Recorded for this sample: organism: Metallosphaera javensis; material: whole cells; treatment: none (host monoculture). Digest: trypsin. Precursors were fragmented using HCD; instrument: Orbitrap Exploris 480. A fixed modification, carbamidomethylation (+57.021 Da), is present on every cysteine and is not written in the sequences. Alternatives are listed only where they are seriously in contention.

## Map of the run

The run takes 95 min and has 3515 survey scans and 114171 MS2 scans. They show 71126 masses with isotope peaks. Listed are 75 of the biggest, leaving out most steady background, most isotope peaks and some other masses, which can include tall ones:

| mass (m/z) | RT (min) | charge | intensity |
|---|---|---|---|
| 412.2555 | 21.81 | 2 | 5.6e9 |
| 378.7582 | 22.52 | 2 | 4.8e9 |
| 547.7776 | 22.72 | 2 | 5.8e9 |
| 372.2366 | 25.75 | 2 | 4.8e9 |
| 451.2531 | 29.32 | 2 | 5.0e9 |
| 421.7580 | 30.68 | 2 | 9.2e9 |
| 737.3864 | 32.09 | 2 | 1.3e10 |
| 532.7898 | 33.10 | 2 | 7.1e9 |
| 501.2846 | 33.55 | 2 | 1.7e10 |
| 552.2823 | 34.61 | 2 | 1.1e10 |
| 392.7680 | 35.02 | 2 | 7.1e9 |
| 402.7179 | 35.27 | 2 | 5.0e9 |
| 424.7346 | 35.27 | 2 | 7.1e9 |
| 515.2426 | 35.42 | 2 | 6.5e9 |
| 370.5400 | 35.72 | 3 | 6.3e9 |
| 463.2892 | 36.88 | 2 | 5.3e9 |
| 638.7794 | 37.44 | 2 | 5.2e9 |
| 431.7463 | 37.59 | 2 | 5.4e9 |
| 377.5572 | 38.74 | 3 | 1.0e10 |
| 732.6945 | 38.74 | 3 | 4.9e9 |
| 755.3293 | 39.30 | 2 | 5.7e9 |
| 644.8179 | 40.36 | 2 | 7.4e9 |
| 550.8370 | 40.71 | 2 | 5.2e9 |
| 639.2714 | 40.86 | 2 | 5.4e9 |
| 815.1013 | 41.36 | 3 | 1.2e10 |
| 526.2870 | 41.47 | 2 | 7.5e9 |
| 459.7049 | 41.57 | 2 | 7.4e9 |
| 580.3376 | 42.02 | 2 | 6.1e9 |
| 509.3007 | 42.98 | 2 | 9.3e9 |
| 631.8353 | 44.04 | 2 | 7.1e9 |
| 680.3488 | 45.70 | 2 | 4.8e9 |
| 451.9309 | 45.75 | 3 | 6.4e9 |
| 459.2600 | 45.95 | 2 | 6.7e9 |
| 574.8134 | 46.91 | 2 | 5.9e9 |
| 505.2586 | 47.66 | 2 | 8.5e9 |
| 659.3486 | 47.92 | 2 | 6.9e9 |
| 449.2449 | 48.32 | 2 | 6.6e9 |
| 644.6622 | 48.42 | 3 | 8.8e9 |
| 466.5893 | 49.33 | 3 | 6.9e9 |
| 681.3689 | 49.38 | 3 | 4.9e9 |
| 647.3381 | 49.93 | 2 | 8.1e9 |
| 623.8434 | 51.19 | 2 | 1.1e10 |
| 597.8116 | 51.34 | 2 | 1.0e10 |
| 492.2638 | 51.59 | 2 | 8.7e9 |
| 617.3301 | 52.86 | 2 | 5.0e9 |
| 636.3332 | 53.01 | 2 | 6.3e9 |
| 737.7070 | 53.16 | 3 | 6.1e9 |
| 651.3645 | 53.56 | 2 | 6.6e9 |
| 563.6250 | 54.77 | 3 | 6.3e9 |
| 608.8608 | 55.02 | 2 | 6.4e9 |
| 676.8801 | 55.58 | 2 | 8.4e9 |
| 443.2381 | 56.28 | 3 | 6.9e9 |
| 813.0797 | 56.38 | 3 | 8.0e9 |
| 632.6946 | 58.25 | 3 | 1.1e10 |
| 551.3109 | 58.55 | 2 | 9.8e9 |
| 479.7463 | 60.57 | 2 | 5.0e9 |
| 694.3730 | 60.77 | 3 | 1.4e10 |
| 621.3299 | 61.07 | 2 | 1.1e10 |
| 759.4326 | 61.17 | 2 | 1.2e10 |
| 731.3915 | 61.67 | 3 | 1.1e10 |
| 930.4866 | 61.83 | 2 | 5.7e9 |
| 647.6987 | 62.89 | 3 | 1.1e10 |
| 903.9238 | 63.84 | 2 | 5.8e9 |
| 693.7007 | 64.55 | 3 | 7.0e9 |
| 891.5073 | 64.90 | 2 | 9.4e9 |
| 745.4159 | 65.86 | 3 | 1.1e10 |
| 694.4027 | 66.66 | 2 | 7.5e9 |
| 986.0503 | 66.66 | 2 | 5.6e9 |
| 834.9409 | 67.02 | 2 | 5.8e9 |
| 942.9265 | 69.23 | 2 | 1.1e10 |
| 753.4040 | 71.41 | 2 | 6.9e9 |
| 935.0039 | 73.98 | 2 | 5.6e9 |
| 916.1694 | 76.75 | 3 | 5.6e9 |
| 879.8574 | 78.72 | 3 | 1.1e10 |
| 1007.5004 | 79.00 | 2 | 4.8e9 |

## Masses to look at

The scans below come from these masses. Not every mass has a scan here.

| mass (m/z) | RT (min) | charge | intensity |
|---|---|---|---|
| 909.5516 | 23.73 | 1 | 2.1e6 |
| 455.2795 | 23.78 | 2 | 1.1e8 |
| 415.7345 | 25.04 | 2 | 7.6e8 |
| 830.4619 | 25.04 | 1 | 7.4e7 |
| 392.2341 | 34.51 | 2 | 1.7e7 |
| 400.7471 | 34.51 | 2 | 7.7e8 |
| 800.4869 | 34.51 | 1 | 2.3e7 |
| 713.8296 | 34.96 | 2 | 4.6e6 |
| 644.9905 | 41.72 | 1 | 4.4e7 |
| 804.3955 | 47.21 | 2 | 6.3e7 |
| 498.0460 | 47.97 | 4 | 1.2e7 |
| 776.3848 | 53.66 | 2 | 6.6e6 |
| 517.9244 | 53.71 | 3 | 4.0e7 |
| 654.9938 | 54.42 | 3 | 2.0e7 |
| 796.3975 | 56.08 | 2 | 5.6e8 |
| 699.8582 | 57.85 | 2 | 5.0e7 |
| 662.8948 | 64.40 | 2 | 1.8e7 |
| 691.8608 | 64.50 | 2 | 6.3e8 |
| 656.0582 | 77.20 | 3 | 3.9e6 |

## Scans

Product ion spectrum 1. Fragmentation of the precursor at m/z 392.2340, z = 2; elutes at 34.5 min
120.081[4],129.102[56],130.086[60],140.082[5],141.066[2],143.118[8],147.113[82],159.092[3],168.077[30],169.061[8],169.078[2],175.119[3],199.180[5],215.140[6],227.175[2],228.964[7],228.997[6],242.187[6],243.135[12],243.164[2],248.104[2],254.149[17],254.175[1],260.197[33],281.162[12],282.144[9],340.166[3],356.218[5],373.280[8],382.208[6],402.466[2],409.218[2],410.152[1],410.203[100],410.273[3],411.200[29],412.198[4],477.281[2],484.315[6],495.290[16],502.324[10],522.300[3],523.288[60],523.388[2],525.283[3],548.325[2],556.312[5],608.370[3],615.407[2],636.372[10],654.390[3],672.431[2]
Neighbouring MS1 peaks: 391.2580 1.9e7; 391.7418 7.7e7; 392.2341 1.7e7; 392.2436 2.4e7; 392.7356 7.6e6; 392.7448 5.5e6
Best match: [-17.0265]-QGIEILK
Reliability: 99%
Fragment ions: 147.113 y1, 260.197 y2, 373.280 y3, 502.324 y4, 615.407 y5, 672.431 y6, 169.061 b2, 282.144 b3, 129.102 y1-H2O, 130.086 y1-NH3, 242.187 y2-H2O, 484.315 y4-H2O, 141.066 a2, 254.149 a3, 356.218 internal IEI

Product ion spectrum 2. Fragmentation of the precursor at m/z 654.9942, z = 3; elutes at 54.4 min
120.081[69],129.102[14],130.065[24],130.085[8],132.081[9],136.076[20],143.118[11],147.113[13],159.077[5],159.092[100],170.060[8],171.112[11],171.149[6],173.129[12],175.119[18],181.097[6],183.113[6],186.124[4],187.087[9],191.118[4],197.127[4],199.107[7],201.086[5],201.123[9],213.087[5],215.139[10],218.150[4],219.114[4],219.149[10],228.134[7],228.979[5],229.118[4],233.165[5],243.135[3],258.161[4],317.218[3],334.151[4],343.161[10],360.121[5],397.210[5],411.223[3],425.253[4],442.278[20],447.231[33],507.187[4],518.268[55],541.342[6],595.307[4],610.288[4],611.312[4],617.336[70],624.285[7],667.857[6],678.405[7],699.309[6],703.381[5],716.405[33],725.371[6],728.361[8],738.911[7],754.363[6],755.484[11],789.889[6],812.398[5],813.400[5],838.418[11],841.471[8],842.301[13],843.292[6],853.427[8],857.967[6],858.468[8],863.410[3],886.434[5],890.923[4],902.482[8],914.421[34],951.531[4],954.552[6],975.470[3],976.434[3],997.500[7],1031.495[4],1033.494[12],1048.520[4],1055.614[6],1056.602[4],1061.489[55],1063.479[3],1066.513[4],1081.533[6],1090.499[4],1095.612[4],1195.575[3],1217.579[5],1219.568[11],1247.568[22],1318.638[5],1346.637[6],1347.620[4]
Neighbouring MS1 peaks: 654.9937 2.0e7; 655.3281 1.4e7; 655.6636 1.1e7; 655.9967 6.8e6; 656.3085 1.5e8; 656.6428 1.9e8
Best match: LEVRDDGEFWVVAGNTR
Reliability: 99%
Fragment ions: 175.119 y1, 447.231 y4, 518.268 y5, 617.336 y6, 716.405 y7, 902.482 y8, 243.135 b2, 728.361 b6, 914.421 b8, 1061.489 b9, 1247.568 b10, 624.285 b10(2+), 1346.637 b11, 215.139 a2, 1033.494 a9, 1219.568 a10, 1318.638 a11, 143.118 internal VA-CO, 171.112 internal VA, 201.123 internal EV-CO, 228.134 internal VAG, 229.118 internal EV, 120.081 Imm-F, 159.092 Imm-W

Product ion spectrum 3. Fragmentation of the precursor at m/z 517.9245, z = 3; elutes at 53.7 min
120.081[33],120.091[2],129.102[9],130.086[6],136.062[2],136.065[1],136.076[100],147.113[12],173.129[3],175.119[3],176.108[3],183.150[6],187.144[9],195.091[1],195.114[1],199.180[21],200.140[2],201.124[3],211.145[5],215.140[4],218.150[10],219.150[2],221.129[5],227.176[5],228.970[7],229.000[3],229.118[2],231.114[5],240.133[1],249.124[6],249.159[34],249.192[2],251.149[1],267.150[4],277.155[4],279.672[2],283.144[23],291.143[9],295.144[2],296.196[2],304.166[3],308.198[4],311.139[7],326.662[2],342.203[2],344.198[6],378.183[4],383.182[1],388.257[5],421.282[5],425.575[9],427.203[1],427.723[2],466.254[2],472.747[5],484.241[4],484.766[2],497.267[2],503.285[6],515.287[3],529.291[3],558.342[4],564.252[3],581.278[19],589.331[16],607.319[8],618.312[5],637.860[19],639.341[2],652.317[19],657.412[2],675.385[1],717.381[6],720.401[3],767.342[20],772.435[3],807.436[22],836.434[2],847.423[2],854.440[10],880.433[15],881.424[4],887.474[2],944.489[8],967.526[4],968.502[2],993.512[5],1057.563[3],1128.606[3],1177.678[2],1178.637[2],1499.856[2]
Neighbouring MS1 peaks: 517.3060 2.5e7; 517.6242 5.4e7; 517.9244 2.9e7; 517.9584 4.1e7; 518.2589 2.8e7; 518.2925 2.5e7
Best match: YFFTIIDAPGHRD
Reliability: 99%
Fragment ions: 427.203 y3, 581.278 y5, 291.143 y5(2+), 652.317 y6, 326.662 y6(2+), 767.342 y7, 880.433 y8, 993.512 y9, 311.139 b2, 564.252 y5-NH3, 283.144 a2, 342.203 internal IID, 120.081 Imm-F, 136.076 Imm-Y

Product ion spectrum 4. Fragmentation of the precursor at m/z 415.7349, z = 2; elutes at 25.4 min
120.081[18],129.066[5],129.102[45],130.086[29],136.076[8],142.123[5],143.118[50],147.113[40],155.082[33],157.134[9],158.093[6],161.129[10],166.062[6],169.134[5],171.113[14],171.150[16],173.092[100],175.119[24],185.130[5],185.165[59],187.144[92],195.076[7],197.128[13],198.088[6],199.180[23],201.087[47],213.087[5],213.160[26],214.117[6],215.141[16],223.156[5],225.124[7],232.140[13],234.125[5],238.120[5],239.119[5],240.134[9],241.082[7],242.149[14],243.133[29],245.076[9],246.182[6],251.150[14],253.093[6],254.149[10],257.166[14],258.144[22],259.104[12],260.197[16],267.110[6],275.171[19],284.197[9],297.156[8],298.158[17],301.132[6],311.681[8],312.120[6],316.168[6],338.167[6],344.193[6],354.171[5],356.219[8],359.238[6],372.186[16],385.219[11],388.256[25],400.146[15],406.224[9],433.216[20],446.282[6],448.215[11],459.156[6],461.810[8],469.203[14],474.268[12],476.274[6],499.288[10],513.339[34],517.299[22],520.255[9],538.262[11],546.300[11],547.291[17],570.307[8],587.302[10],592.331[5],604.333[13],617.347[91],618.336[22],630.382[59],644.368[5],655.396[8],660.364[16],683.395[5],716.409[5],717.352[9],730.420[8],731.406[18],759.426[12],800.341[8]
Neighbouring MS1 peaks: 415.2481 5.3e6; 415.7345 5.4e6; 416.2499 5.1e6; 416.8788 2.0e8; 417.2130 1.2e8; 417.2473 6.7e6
Best match: AELELQK
Reliability: 99%
Fragment ions: 147.113 y1, 275.171 y2, 388.256 y3, 517.299 y4, 630.382 y5, 759.426 y6, 201.087 b2, 129.102 y1-H2O, 130.086 y1-NH3, 258.144 y2-NH3, 499.288 y4-H2O, 173.092 a2, 356.219 internal LEL

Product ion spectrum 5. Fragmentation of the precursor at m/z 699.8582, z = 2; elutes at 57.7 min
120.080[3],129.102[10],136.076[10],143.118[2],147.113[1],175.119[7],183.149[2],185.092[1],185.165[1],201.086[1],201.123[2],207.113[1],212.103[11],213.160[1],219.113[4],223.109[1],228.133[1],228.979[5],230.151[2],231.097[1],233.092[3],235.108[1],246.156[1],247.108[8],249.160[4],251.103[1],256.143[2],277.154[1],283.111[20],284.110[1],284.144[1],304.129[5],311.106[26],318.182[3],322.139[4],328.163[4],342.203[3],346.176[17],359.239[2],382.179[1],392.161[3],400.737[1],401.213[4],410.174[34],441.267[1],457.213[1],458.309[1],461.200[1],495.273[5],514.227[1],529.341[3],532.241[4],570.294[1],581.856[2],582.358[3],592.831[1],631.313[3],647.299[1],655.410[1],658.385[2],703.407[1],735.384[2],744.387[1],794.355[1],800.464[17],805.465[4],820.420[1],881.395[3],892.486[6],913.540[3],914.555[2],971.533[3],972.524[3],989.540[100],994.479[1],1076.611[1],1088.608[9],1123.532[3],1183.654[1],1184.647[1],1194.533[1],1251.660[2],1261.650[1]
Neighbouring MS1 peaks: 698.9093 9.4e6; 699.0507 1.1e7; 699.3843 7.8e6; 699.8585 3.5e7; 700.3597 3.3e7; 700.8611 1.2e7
Best match: M[+15.9949]YVPSFEAVIAR
Reliability: 99%
Fragment ions: 175.119 y1, 246.156 y2, 359.239 y3, 458.309 y4, 529.341 y5, 658.385 y6, 892.486 y8, 989.540 y9, 495.273 y9(2+), 1088.608 y10, 1251.660 y11, 311.106 b2, 410.174 b3, 971.533 y9-H2O, 247.108 b2-CH4SO, 346.176 b3-CH4SO, 392.161 b3-H2O, 283.111 a2, 382.179 a3, 185.092 internal PS, 185.165 internal VI-CO, 201.086 internal EA, 207.113 internal SF-CO, 213.160 internal VI, 235.108 internal SF, 461.200 internal PSFE, 532.241 internal PSFEA, 120.080 Imm-F, 136.076 Imm-Y
Another precursor seems to contribute: LYELSFDEVER, charge 2, m/z 700.34; its peaks: 277.154 b2, 647.299 y5, 881.395 y7, 994.479 y8, 1123.532 y9

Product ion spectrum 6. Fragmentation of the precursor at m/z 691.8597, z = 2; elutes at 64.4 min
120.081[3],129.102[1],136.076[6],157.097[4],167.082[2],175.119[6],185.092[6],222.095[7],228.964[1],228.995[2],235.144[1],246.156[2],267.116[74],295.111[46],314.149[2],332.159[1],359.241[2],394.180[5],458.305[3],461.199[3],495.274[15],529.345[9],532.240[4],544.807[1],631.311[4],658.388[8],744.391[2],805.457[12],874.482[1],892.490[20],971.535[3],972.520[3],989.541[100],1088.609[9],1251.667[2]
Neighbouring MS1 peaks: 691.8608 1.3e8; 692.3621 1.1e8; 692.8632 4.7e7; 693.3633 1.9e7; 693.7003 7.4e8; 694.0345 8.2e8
Against scan 5, the neutral mass is about 16.00 Da lighter. Shared peaks include that scan's y4, y5, y6, y8, y9, y9(2+), y10 and y11. Moved by the same mass: that scan's b2 to 295.111, b3 to 394.180.
Best match: MYVPSFEAVIAR
Reliability: 99%
Fragment ions: 175.119 y1, 246.156 y2, 359.241 y3, 458.305 y4, 529.345 y5, 658.388 y6, 805.457 y7, 892.490 y8, 989.541 y9, 495.274 y9(2+), 1088.609 y10, 544.807 y10(2+), 1251.667 y11, 295.111 b2, 394.180 b3, 874.482 y8-H2O, 971.535 y9-H2O, 972.520 y9-NH3, 267.116 a2, 157.097 internal PS-CO, 167.082 internal PS-H2O, 185.092 internal PS, 314.149 internal PSF-H2O, 332.159 internal PSF, 461.199 internal PSFE, 532.240 internal PSFEA, 631.311 internal PSFEAV, 120.081 Imm-F, 136.076 Imm-Y

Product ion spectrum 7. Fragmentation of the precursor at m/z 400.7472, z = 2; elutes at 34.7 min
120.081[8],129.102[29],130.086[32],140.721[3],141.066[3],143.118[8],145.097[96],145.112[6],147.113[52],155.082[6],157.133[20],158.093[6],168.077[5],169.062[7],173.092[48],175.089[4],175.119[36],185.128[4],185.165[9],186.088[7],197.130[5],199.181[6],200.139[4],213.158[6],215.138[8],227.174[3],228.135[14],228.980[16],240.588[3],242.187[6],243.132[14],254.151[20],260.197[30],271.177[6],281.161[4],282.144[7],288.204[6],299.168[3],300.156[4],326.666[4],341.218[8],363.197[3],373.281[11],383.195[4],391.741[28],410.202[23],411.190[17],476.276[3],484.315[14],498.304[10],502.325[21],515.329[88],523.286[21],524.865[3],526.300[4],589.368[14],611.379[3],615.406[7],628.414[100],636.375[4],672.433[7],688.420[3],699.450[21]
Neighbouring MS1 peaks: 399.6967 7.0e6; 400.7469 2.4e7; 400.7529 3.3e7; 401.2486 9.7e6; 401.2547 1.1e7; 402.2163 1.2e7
Relative to scan 1, the neutral mass is about 17.03 Da heavier. Recurring here: scan 1's y1, y2, y3, y4, y5 and y6. Shifted by that mass: scan 1's b2 to 186.088, b3 to 299.168.
Best match: QGIEILK
Reliability: 99%
Fragment ions: 147.113 y1, 260.197 y2, 373.281 y3, 502.325 y4, 615.406 y5, 672.433 y6, 186.088 b2, 299.168 b3, 129.102 y1-H2O, 130.086 y1-NH3, 242.187 y2-H2O, 484.315 y4-H2O, 168.077 b2-H2O, 169.062 b2-NH3, 281.161 b3-H2O, 282.144 b3-NH3, 410.202 b4-H2O, 411.190 b4-NH3, 523.286 b5-H2O, 636.375 b6-H2O, 158.093 a2, 271.177 a3, 391.741 prec-H2O(2+), 300.156 internal GIE

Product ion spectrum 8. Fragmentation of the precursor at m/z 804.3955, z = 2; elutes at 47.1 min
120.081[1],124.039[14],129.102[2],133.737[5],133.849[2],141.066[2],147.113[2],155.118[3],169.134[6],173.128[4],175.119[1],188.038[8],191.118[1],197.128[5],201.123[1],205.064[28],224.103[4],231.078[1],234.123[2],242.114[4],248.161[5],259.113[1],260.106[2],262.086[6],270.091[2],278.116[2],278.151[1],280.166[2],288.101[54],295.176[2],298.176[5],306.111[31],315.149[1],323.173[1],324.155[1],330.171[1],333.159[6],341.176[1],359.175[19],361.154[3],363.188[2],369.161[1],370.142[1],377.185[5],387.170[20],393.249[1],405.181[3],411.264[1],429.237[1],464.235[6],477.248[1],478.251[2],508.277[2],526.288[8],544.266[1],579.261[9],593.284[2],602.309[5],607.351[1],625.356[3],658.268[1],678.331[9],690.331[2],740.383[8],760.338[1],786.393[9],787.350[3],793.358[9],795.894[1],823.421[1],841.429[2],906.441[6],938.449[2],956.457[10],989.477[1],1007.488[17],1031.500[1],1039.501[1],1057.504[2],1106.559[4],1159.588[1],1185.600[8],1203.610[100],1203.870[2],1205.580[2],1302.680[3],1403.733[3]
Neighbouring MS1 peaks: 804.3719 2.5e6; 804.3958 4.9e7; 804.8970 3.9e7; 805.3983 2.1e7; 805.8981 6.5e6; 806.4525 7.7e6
Best match: GM[+15.9949]TVPVTLDVDTDTK
Reliability: 99%
Fragment ions: 147.113 y1, 248.161 y2, 363.188 y3, 464.235 y4, 579.261 y5, 678.331 y6, 793.358 y7, 906.441 y8, 1007.488 y9, 1106.559 y10, 1203.610 y11, 602.309 y11(2+), 1302.680 y12, 1403.733 y13, 205.064 b2, 306.111 b3, 405.181 b4, 129.102 y1-H2O, 989.477 y9-H2O, 1185.600 y11-H2O, 141.066 b2-CH4SO, 242.114 b3-CH4SO, 288.101 b3-H2O, 387.170 b4-H2O, 278.116 a3, 377.185 a4, 169.134 internal VP-CO, 173.128 internal TV-CO, 197.128 internal VP, 201.123 internal TV, 280.166 internal TVP-H2O, 298.176 internal TVP, 411.264 internal PVTL, 429.237 internal VTLD, 526.288 internal PVTLD, 625.356 internal PVTLDV

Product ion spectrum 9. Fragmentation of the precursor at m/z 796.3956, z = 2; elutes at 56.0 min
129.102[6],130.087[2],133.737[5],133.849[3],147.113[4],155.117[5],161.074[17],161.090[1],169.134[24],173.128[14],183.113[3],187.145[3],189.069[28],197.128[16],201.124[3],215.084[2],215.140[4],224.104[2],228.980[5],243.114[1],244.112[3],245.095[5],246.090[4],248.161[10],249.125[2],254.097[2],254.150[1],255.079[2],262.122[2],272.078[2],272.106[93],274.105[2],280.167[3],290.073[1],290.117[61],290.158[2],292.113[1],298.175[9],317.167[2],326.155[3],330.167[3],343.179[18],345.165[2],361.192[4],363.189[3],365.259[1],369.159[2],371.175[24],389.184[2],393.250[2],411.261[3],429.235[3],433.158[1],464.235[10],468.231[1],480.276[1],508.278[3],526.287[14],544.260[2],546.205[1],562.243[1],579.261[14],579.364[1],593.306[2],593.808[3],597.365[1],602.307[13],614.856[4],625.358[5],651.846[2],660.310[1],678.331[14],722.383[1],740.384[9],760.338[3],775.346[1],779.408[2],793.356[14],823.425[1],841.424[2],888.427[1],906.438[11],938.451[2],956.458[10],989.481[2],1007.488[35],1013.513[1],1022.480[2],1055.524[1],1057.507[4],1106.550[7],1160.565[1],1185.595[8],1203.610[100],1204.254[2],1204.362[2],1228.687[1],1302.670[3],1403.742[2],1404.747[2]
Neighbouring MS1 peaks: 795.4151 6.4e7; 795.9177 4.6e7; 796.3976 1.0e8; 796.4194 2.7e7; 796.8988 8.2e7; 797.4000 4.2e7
Against scan 8, the neutral mass is about 16.00 Da lighter. Recurring here: that scan's y6, y7, y8, y9, y10, y11, y11(2+) and y12. Moved by the same mass: that scan's b2 to 189.069, b3 to 290.117, b4 to 389.184.
Best match: GMTVPVTLDVDTDTK
Reliability: 99%
Fragment ions: 147.113 y1, 248.161 y2, 363.189 y3, 464.235 y4, 579.261 y5, 678.331 y6, 793.356 y7, 906.438 y8, 1007.488 y9, 1106.550 y10, 1203.610 y11, 602.307 y11(2+), 1302.670 y12, 651.846 y12(2+), 189.069 b2, 290.117 b3, 389.184 b4, 129.102 y1-H2O, 130.087 y1-NH3, 775.346 y7-H2O, 888.427 y8-H2O, 989.481 y9-H2O, 1185.595 y11-H2O, 593.306 y11-H2O(2+), 272.106 b3-H2O, 371.175 b4-H2O, 468.231 b5-H2O, 161.074 a2, 262.122 a3, 361.192 a4, 169.134 internal VP-CO, 173.128 internal TV-CO, 183.113 internal TV-H2O, 187.145 internal TL-CO, 197.128 internal VP, 201.124 internal TV, 215.140 internal TL, 280.167 internal TVP-H2O, 298.175 internal TVP, 330.167 internal TLD, 411.261 internal PVTL, 429.235 internal VTLD, 433.158 internal DTDT, 526.287 internal PVTLD, 625.358 internal PVTLDV

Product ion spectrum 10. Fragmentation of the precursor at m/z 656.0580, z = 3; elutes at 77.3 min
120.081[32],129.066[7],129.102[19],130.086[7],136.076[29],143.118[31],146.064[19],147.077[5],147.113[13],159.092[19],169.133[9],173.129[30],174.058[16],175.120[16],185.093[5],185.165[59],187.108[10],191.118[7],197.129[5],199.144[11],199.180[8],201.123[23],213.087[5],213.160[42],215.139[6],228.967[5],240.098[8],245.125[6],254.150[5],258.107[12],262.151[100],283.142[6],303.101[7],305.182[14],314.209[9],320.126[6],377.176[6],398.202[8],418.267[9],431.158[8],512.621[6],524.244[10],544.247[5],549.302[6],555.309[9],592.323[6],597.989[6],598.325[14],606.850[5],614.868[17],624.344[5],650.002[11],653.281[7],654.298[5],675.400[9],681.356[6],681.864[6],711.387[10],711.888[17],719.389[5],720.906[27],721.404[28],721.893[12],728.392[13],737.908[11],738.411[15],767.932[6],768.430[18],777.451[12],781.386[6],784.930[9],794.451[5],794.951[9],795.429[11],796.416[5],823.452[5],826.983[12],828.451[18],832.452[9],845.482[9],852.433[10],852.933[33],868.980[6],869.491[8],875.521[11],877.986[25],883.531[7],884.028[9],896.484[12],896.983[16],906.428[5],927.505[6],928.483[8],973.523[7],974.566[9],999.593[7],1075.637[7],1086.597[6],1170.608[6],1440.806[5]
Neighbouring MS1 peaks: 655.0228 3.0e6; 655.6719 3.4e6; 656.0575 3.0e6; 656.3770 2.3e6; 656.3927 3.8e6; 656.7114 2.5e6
Best match: not identified

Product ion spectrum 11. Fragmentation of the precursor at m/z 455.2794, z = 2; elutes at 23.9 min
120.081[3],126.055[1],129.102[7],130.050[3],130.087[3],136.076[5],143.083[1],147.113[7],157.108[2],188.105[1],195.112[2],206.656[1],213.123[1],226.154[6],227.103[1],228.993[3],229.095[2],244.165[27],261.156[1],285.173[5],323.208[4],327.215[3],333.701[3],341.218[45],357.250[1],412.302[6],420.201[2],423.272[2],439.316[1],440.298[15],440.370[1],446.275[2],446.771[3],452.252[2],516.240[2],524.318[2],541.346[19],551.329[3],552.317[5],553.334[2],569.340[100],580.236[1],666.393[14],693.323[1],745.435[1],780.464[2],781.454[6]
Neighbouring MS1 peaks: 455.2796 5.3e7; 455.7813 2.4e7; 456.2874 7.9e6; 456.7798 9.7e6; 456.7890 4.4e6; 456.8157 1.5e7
Best match: RLGIEPPK
Reliability: 99%
Fragment ions: 147.113 y1, 244.165 y2, 341.218 y3, 327.215 b3, 440.298 b4, 569.340 b5, 285.173 b5(2+), 666.393 b6, 333.701 b6(2+), 129.102 y1-H2O, 130.087 y1-NH3, 226.154 y2-H2O, 323.208 y3-H2O, 452.252 y4-H2O, 423.272 b4-NH3, 551.329 b5-H2O, 552.317 b5-NH3, 745.435 b7-H2O, 412.302 a4, 541.346 a5, 446.275 prec-H2O(2+), 446.771 prec-NH3(2+), 195.112 internal PP, 227.103 internal EP

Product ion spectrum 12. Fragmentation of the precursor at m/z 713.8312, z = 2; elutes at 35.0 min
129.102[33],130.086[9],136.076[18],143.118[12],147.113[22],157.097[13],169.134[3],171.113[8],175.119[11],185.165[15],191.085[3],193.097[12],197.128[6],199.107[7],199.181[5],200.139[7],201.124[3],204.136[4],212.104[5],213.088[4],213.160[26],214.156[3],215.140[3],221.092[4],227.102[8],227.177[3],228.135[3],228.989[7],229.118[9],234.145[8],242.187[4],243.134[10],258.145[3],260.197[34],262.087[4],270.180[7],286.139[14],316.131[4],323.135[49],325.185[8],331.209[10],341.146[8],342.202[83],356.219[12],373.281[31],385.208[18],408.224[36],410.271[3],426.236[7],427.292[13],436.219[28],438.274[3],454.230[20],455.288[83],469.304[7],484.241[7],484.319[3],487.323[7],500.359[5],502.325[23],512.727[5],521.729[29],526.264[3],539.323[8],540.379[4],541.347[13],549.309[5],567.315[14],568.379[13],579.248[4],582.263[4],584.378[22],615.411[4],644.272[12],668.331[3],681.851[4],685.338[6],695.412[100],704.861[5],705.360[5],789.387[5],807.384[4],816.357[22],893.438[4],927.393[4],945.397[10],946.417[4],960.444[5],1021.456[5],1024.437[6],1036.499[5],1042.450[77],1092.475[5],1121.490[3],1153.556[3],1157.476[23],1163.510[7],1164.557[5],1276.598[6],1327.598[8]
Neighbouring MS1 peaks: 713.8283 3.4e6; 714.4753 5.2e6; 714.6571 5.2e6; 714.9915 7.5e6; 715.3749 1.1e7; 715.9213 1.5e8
Best match: VGIDPETACSYSK
Reliability: 99%
Fragment ions: 147.113 y1, 234.145 y2, 484.241 y4, 644.272 y5, 816.357 y7, 945.397 y8, 1042.450 y9, 521.729 y9(2+), 1157.476 y10, 579.248 y10(2+), 157.097 b2, 270.180 b3, 385.208 b4, 130.086 y1-NH3, 927.393 y8-H2O, 1024.437 y9-H2O, 512.727 y9-H2O(2+), 129.102 a2, 242.187 a3, 286.139 internal GID, 136.076 Imm-Y

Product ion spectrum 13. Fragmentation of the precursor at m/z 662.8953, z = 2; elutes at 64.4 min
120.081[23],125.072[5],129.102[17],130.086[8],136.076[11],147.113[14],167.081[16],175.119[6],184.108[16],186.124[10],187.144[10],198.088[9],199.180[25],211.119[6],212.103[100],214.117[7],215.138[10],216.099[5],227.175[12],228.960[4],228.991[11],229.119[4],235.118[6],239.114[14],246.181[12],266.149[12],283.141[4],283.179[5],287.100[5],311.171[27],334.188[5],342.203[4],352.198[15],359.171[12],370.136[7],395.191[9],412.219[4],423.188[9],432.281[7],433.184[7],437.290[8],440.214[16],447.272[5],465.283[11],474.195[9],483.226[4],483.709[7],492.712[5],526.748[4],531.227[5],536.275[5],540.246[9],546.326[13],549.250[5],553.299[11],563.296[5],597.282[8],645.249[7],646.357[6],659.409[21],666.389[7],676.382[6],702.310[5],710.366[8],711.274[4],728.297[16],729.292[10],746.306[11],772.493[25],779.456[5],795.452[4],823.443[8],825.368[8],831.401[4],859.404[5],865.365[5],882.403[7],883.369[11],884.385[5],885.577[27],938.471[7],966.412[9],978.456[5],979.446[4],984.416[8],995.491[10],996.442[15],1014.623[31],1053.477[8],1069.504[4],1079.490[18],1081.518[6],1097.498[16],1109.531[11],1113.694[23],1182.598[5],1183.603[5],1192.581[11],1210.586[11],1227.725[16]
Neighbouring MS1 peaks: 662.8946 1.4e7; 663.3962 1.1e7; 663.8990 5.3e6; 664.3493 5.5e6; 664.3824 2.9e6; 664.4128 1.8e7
Best match: PNVELILNSVVK
Reliability: 99%
Fragment ions: 147.113 y1, 246.181 y2, 432.281 y4, 546.326 y5, 659.409 y6, 772.493 y7, 885.577 y8, 1014.623 y9, 1113.694 y10, 1227.725 y11, 212.103 b2, 311.171 b3, 440.214 b4, 553.299 b5, 666.389 b6, 129.102 y1-H2O, 130.086 y1-NH3, 423.188 b4-NH3, 536.275 b5-NH3, 184.108 a2, 283.179 a3, 412.219 a4, 342.203 internal VEL

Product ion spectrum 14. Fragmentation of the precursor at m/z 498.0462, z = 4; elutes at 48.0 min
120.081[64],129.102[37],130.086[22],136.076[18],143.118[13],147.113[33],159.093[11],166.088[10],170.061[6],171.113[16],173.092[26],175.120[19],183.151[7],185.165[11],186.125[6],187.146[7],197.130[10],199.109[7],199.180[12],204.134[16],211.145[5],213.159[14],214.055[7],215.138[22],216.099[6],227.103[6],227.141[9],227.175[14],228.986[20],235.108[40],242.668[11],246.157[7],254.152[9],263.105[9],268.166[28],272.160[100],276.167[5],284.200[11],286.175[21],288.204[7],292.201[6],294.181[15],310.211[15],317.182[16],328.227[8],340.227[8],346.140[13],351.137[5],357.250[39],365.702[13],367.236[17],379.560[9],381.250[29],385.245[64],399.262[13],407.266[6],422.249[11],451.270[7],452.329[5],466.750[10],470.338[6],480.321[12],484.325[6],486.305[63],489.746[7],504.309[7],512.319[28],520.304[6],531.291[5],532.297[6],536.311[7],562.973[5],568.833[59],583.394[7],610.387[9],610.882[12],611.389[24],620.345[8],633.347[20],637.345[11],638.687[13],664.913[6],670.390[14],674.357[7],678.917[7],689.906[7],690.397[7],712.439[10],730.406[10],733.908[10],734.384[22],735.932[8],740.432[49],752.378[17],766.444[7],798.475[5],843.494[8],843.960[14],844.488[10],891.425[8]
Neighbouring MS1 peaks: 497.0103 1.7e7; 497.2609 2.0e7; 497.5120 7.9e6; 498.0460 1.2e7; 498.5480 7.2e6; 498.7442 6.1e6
Best match: IRELVELPLRHPELFK
Reliability: 99%
Fragment ions: 147.113 y1, 294.181 y2, 407.266 y3, 204.134 y3(2+), 536.311 y4, 317.182 y5(2+), 520.304 y8(2+), 568.833 y9(2+), 379.560 y9(3+), 689.906 y11(2+), 512.319 b4, 611.389 b5, 740.432 b6, 610.387 b10(2+), 678.917 b11(2+), 129.102 y1-H2O, 130.086 y1-NH3, 670.390 b11-NH3(2+), 484.325 a4, 583.394 a5, 712.439 a6, 504.309 internal PLRH, 730.406 internal PLRHPE, 120.081 Imm-F

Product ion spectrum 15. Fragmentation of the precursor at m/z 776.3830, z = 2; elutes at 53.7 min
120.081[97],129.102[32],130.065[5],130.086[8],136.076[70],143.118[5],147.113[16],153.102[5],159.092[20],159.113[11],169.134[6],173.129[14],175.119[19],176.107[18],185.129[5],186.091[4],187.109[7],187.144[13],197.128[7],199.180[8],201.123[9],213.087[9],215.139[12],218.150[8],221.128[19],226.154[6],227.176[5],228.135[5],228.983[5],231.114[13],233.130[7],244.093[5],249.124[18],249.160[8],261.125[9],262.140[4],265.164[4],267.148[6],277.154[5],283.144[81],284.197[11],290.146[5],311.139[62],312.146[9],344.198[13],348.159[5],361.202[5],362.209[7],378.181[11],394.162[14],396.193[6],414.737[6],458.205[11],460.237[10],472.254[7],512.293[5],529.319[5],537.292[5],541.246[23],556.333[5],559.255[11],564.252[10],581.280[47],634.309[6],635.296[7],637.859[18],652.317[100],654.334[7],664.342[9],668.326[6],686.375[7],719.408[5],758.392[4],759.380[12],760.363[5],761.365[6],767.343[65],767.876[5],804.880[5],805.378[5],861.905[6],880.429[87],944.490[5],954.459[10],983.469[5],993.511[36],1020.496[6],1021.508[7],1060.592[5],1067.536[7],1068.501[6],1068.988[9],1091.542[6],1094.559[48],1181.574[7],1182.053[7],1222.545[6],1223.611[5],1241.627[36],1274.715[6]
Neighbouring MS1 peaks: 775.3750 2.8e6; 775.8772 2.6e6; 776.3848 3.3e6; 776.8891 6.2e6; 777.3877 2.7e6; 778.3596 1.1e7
The same neutral mass as scan 3, in a different charge state and at about the same time. The peaks in common include scan 3's b2, y5, y6, y7, y8 and y9.
Best match: YFFTIIDAPGHRD
Reliability: 99%
Fragment ions: 290.146 y2, 581.280 y5, 652.317 y6, 767.343 y7, 880.429 y8, 993.511 y9, 1094.559 y10, 1241.627 y11, 311.139 b2, 458.205 b3, 559.255 b4, 564.252 y5-NH3, 634.309 y6-H2O, 635.296 y6-NH3, 1223.611 y11-H2O, 541.246 b4-H2O, 654.334 b5-H2O, 283.144 a2, 767.876 prec-NH3(2+), 187.144 internal TI-CO, 197.128 internal TI-H2O, 199.180 internal II-CO, 215.139 internal TI, 221.128 internal FT-CO, 227.176 internal II, 231.114 internal FT-H2O, 249.124 internal FT, 344.198 internal FTI-H2O, 362.209 internal FTI, 378.181 internal FFT-H2O, 396.193 internal FFT, 120.081 Imm-F, 136.076 Imm-Y

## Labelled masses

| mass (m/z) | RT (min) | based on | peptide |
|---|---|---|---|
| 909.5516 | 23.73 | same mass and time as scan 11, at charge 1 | RLGIEPPK |
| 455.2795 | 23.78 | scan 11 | RLGIEPPK |
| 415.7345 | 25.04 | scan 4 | AELELQK |
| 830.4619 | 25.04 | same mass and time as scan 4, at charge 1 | AELELQK |
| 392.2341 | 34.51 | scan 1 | [-17.0265]-QGIEILK |
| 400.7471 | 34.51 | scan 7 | QGIEILK |
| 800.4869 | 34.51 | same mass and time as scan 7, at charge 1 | QGIEILK |
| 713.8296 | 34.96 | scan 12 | VGIDPETACSYSK |
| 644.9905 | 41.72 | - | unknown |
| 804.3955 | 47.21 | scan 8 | GM[+15.9949]TVPVTLDVDTDTK |
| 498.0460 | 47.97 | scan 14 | IRELVELPLRHPELFK |
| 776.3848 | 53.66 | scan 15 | YFFTIIDAPGHRD |
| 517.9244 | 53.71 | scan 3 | YFFTIIDAPGHRD |
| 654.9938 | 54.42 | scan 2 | LEVRDDGEFWVVAGNTR |
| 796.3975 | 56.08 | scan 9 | GMTVPVTLDVDTDTK |
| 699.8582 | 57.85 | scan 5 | M[+15.9949]YVPSFEAVIAR |
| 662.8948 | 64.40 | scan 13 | PNVELILNSVVK |
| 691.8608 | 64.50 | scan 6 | MYVPSFEAVIAR |
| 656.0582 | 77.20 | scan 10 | unknown |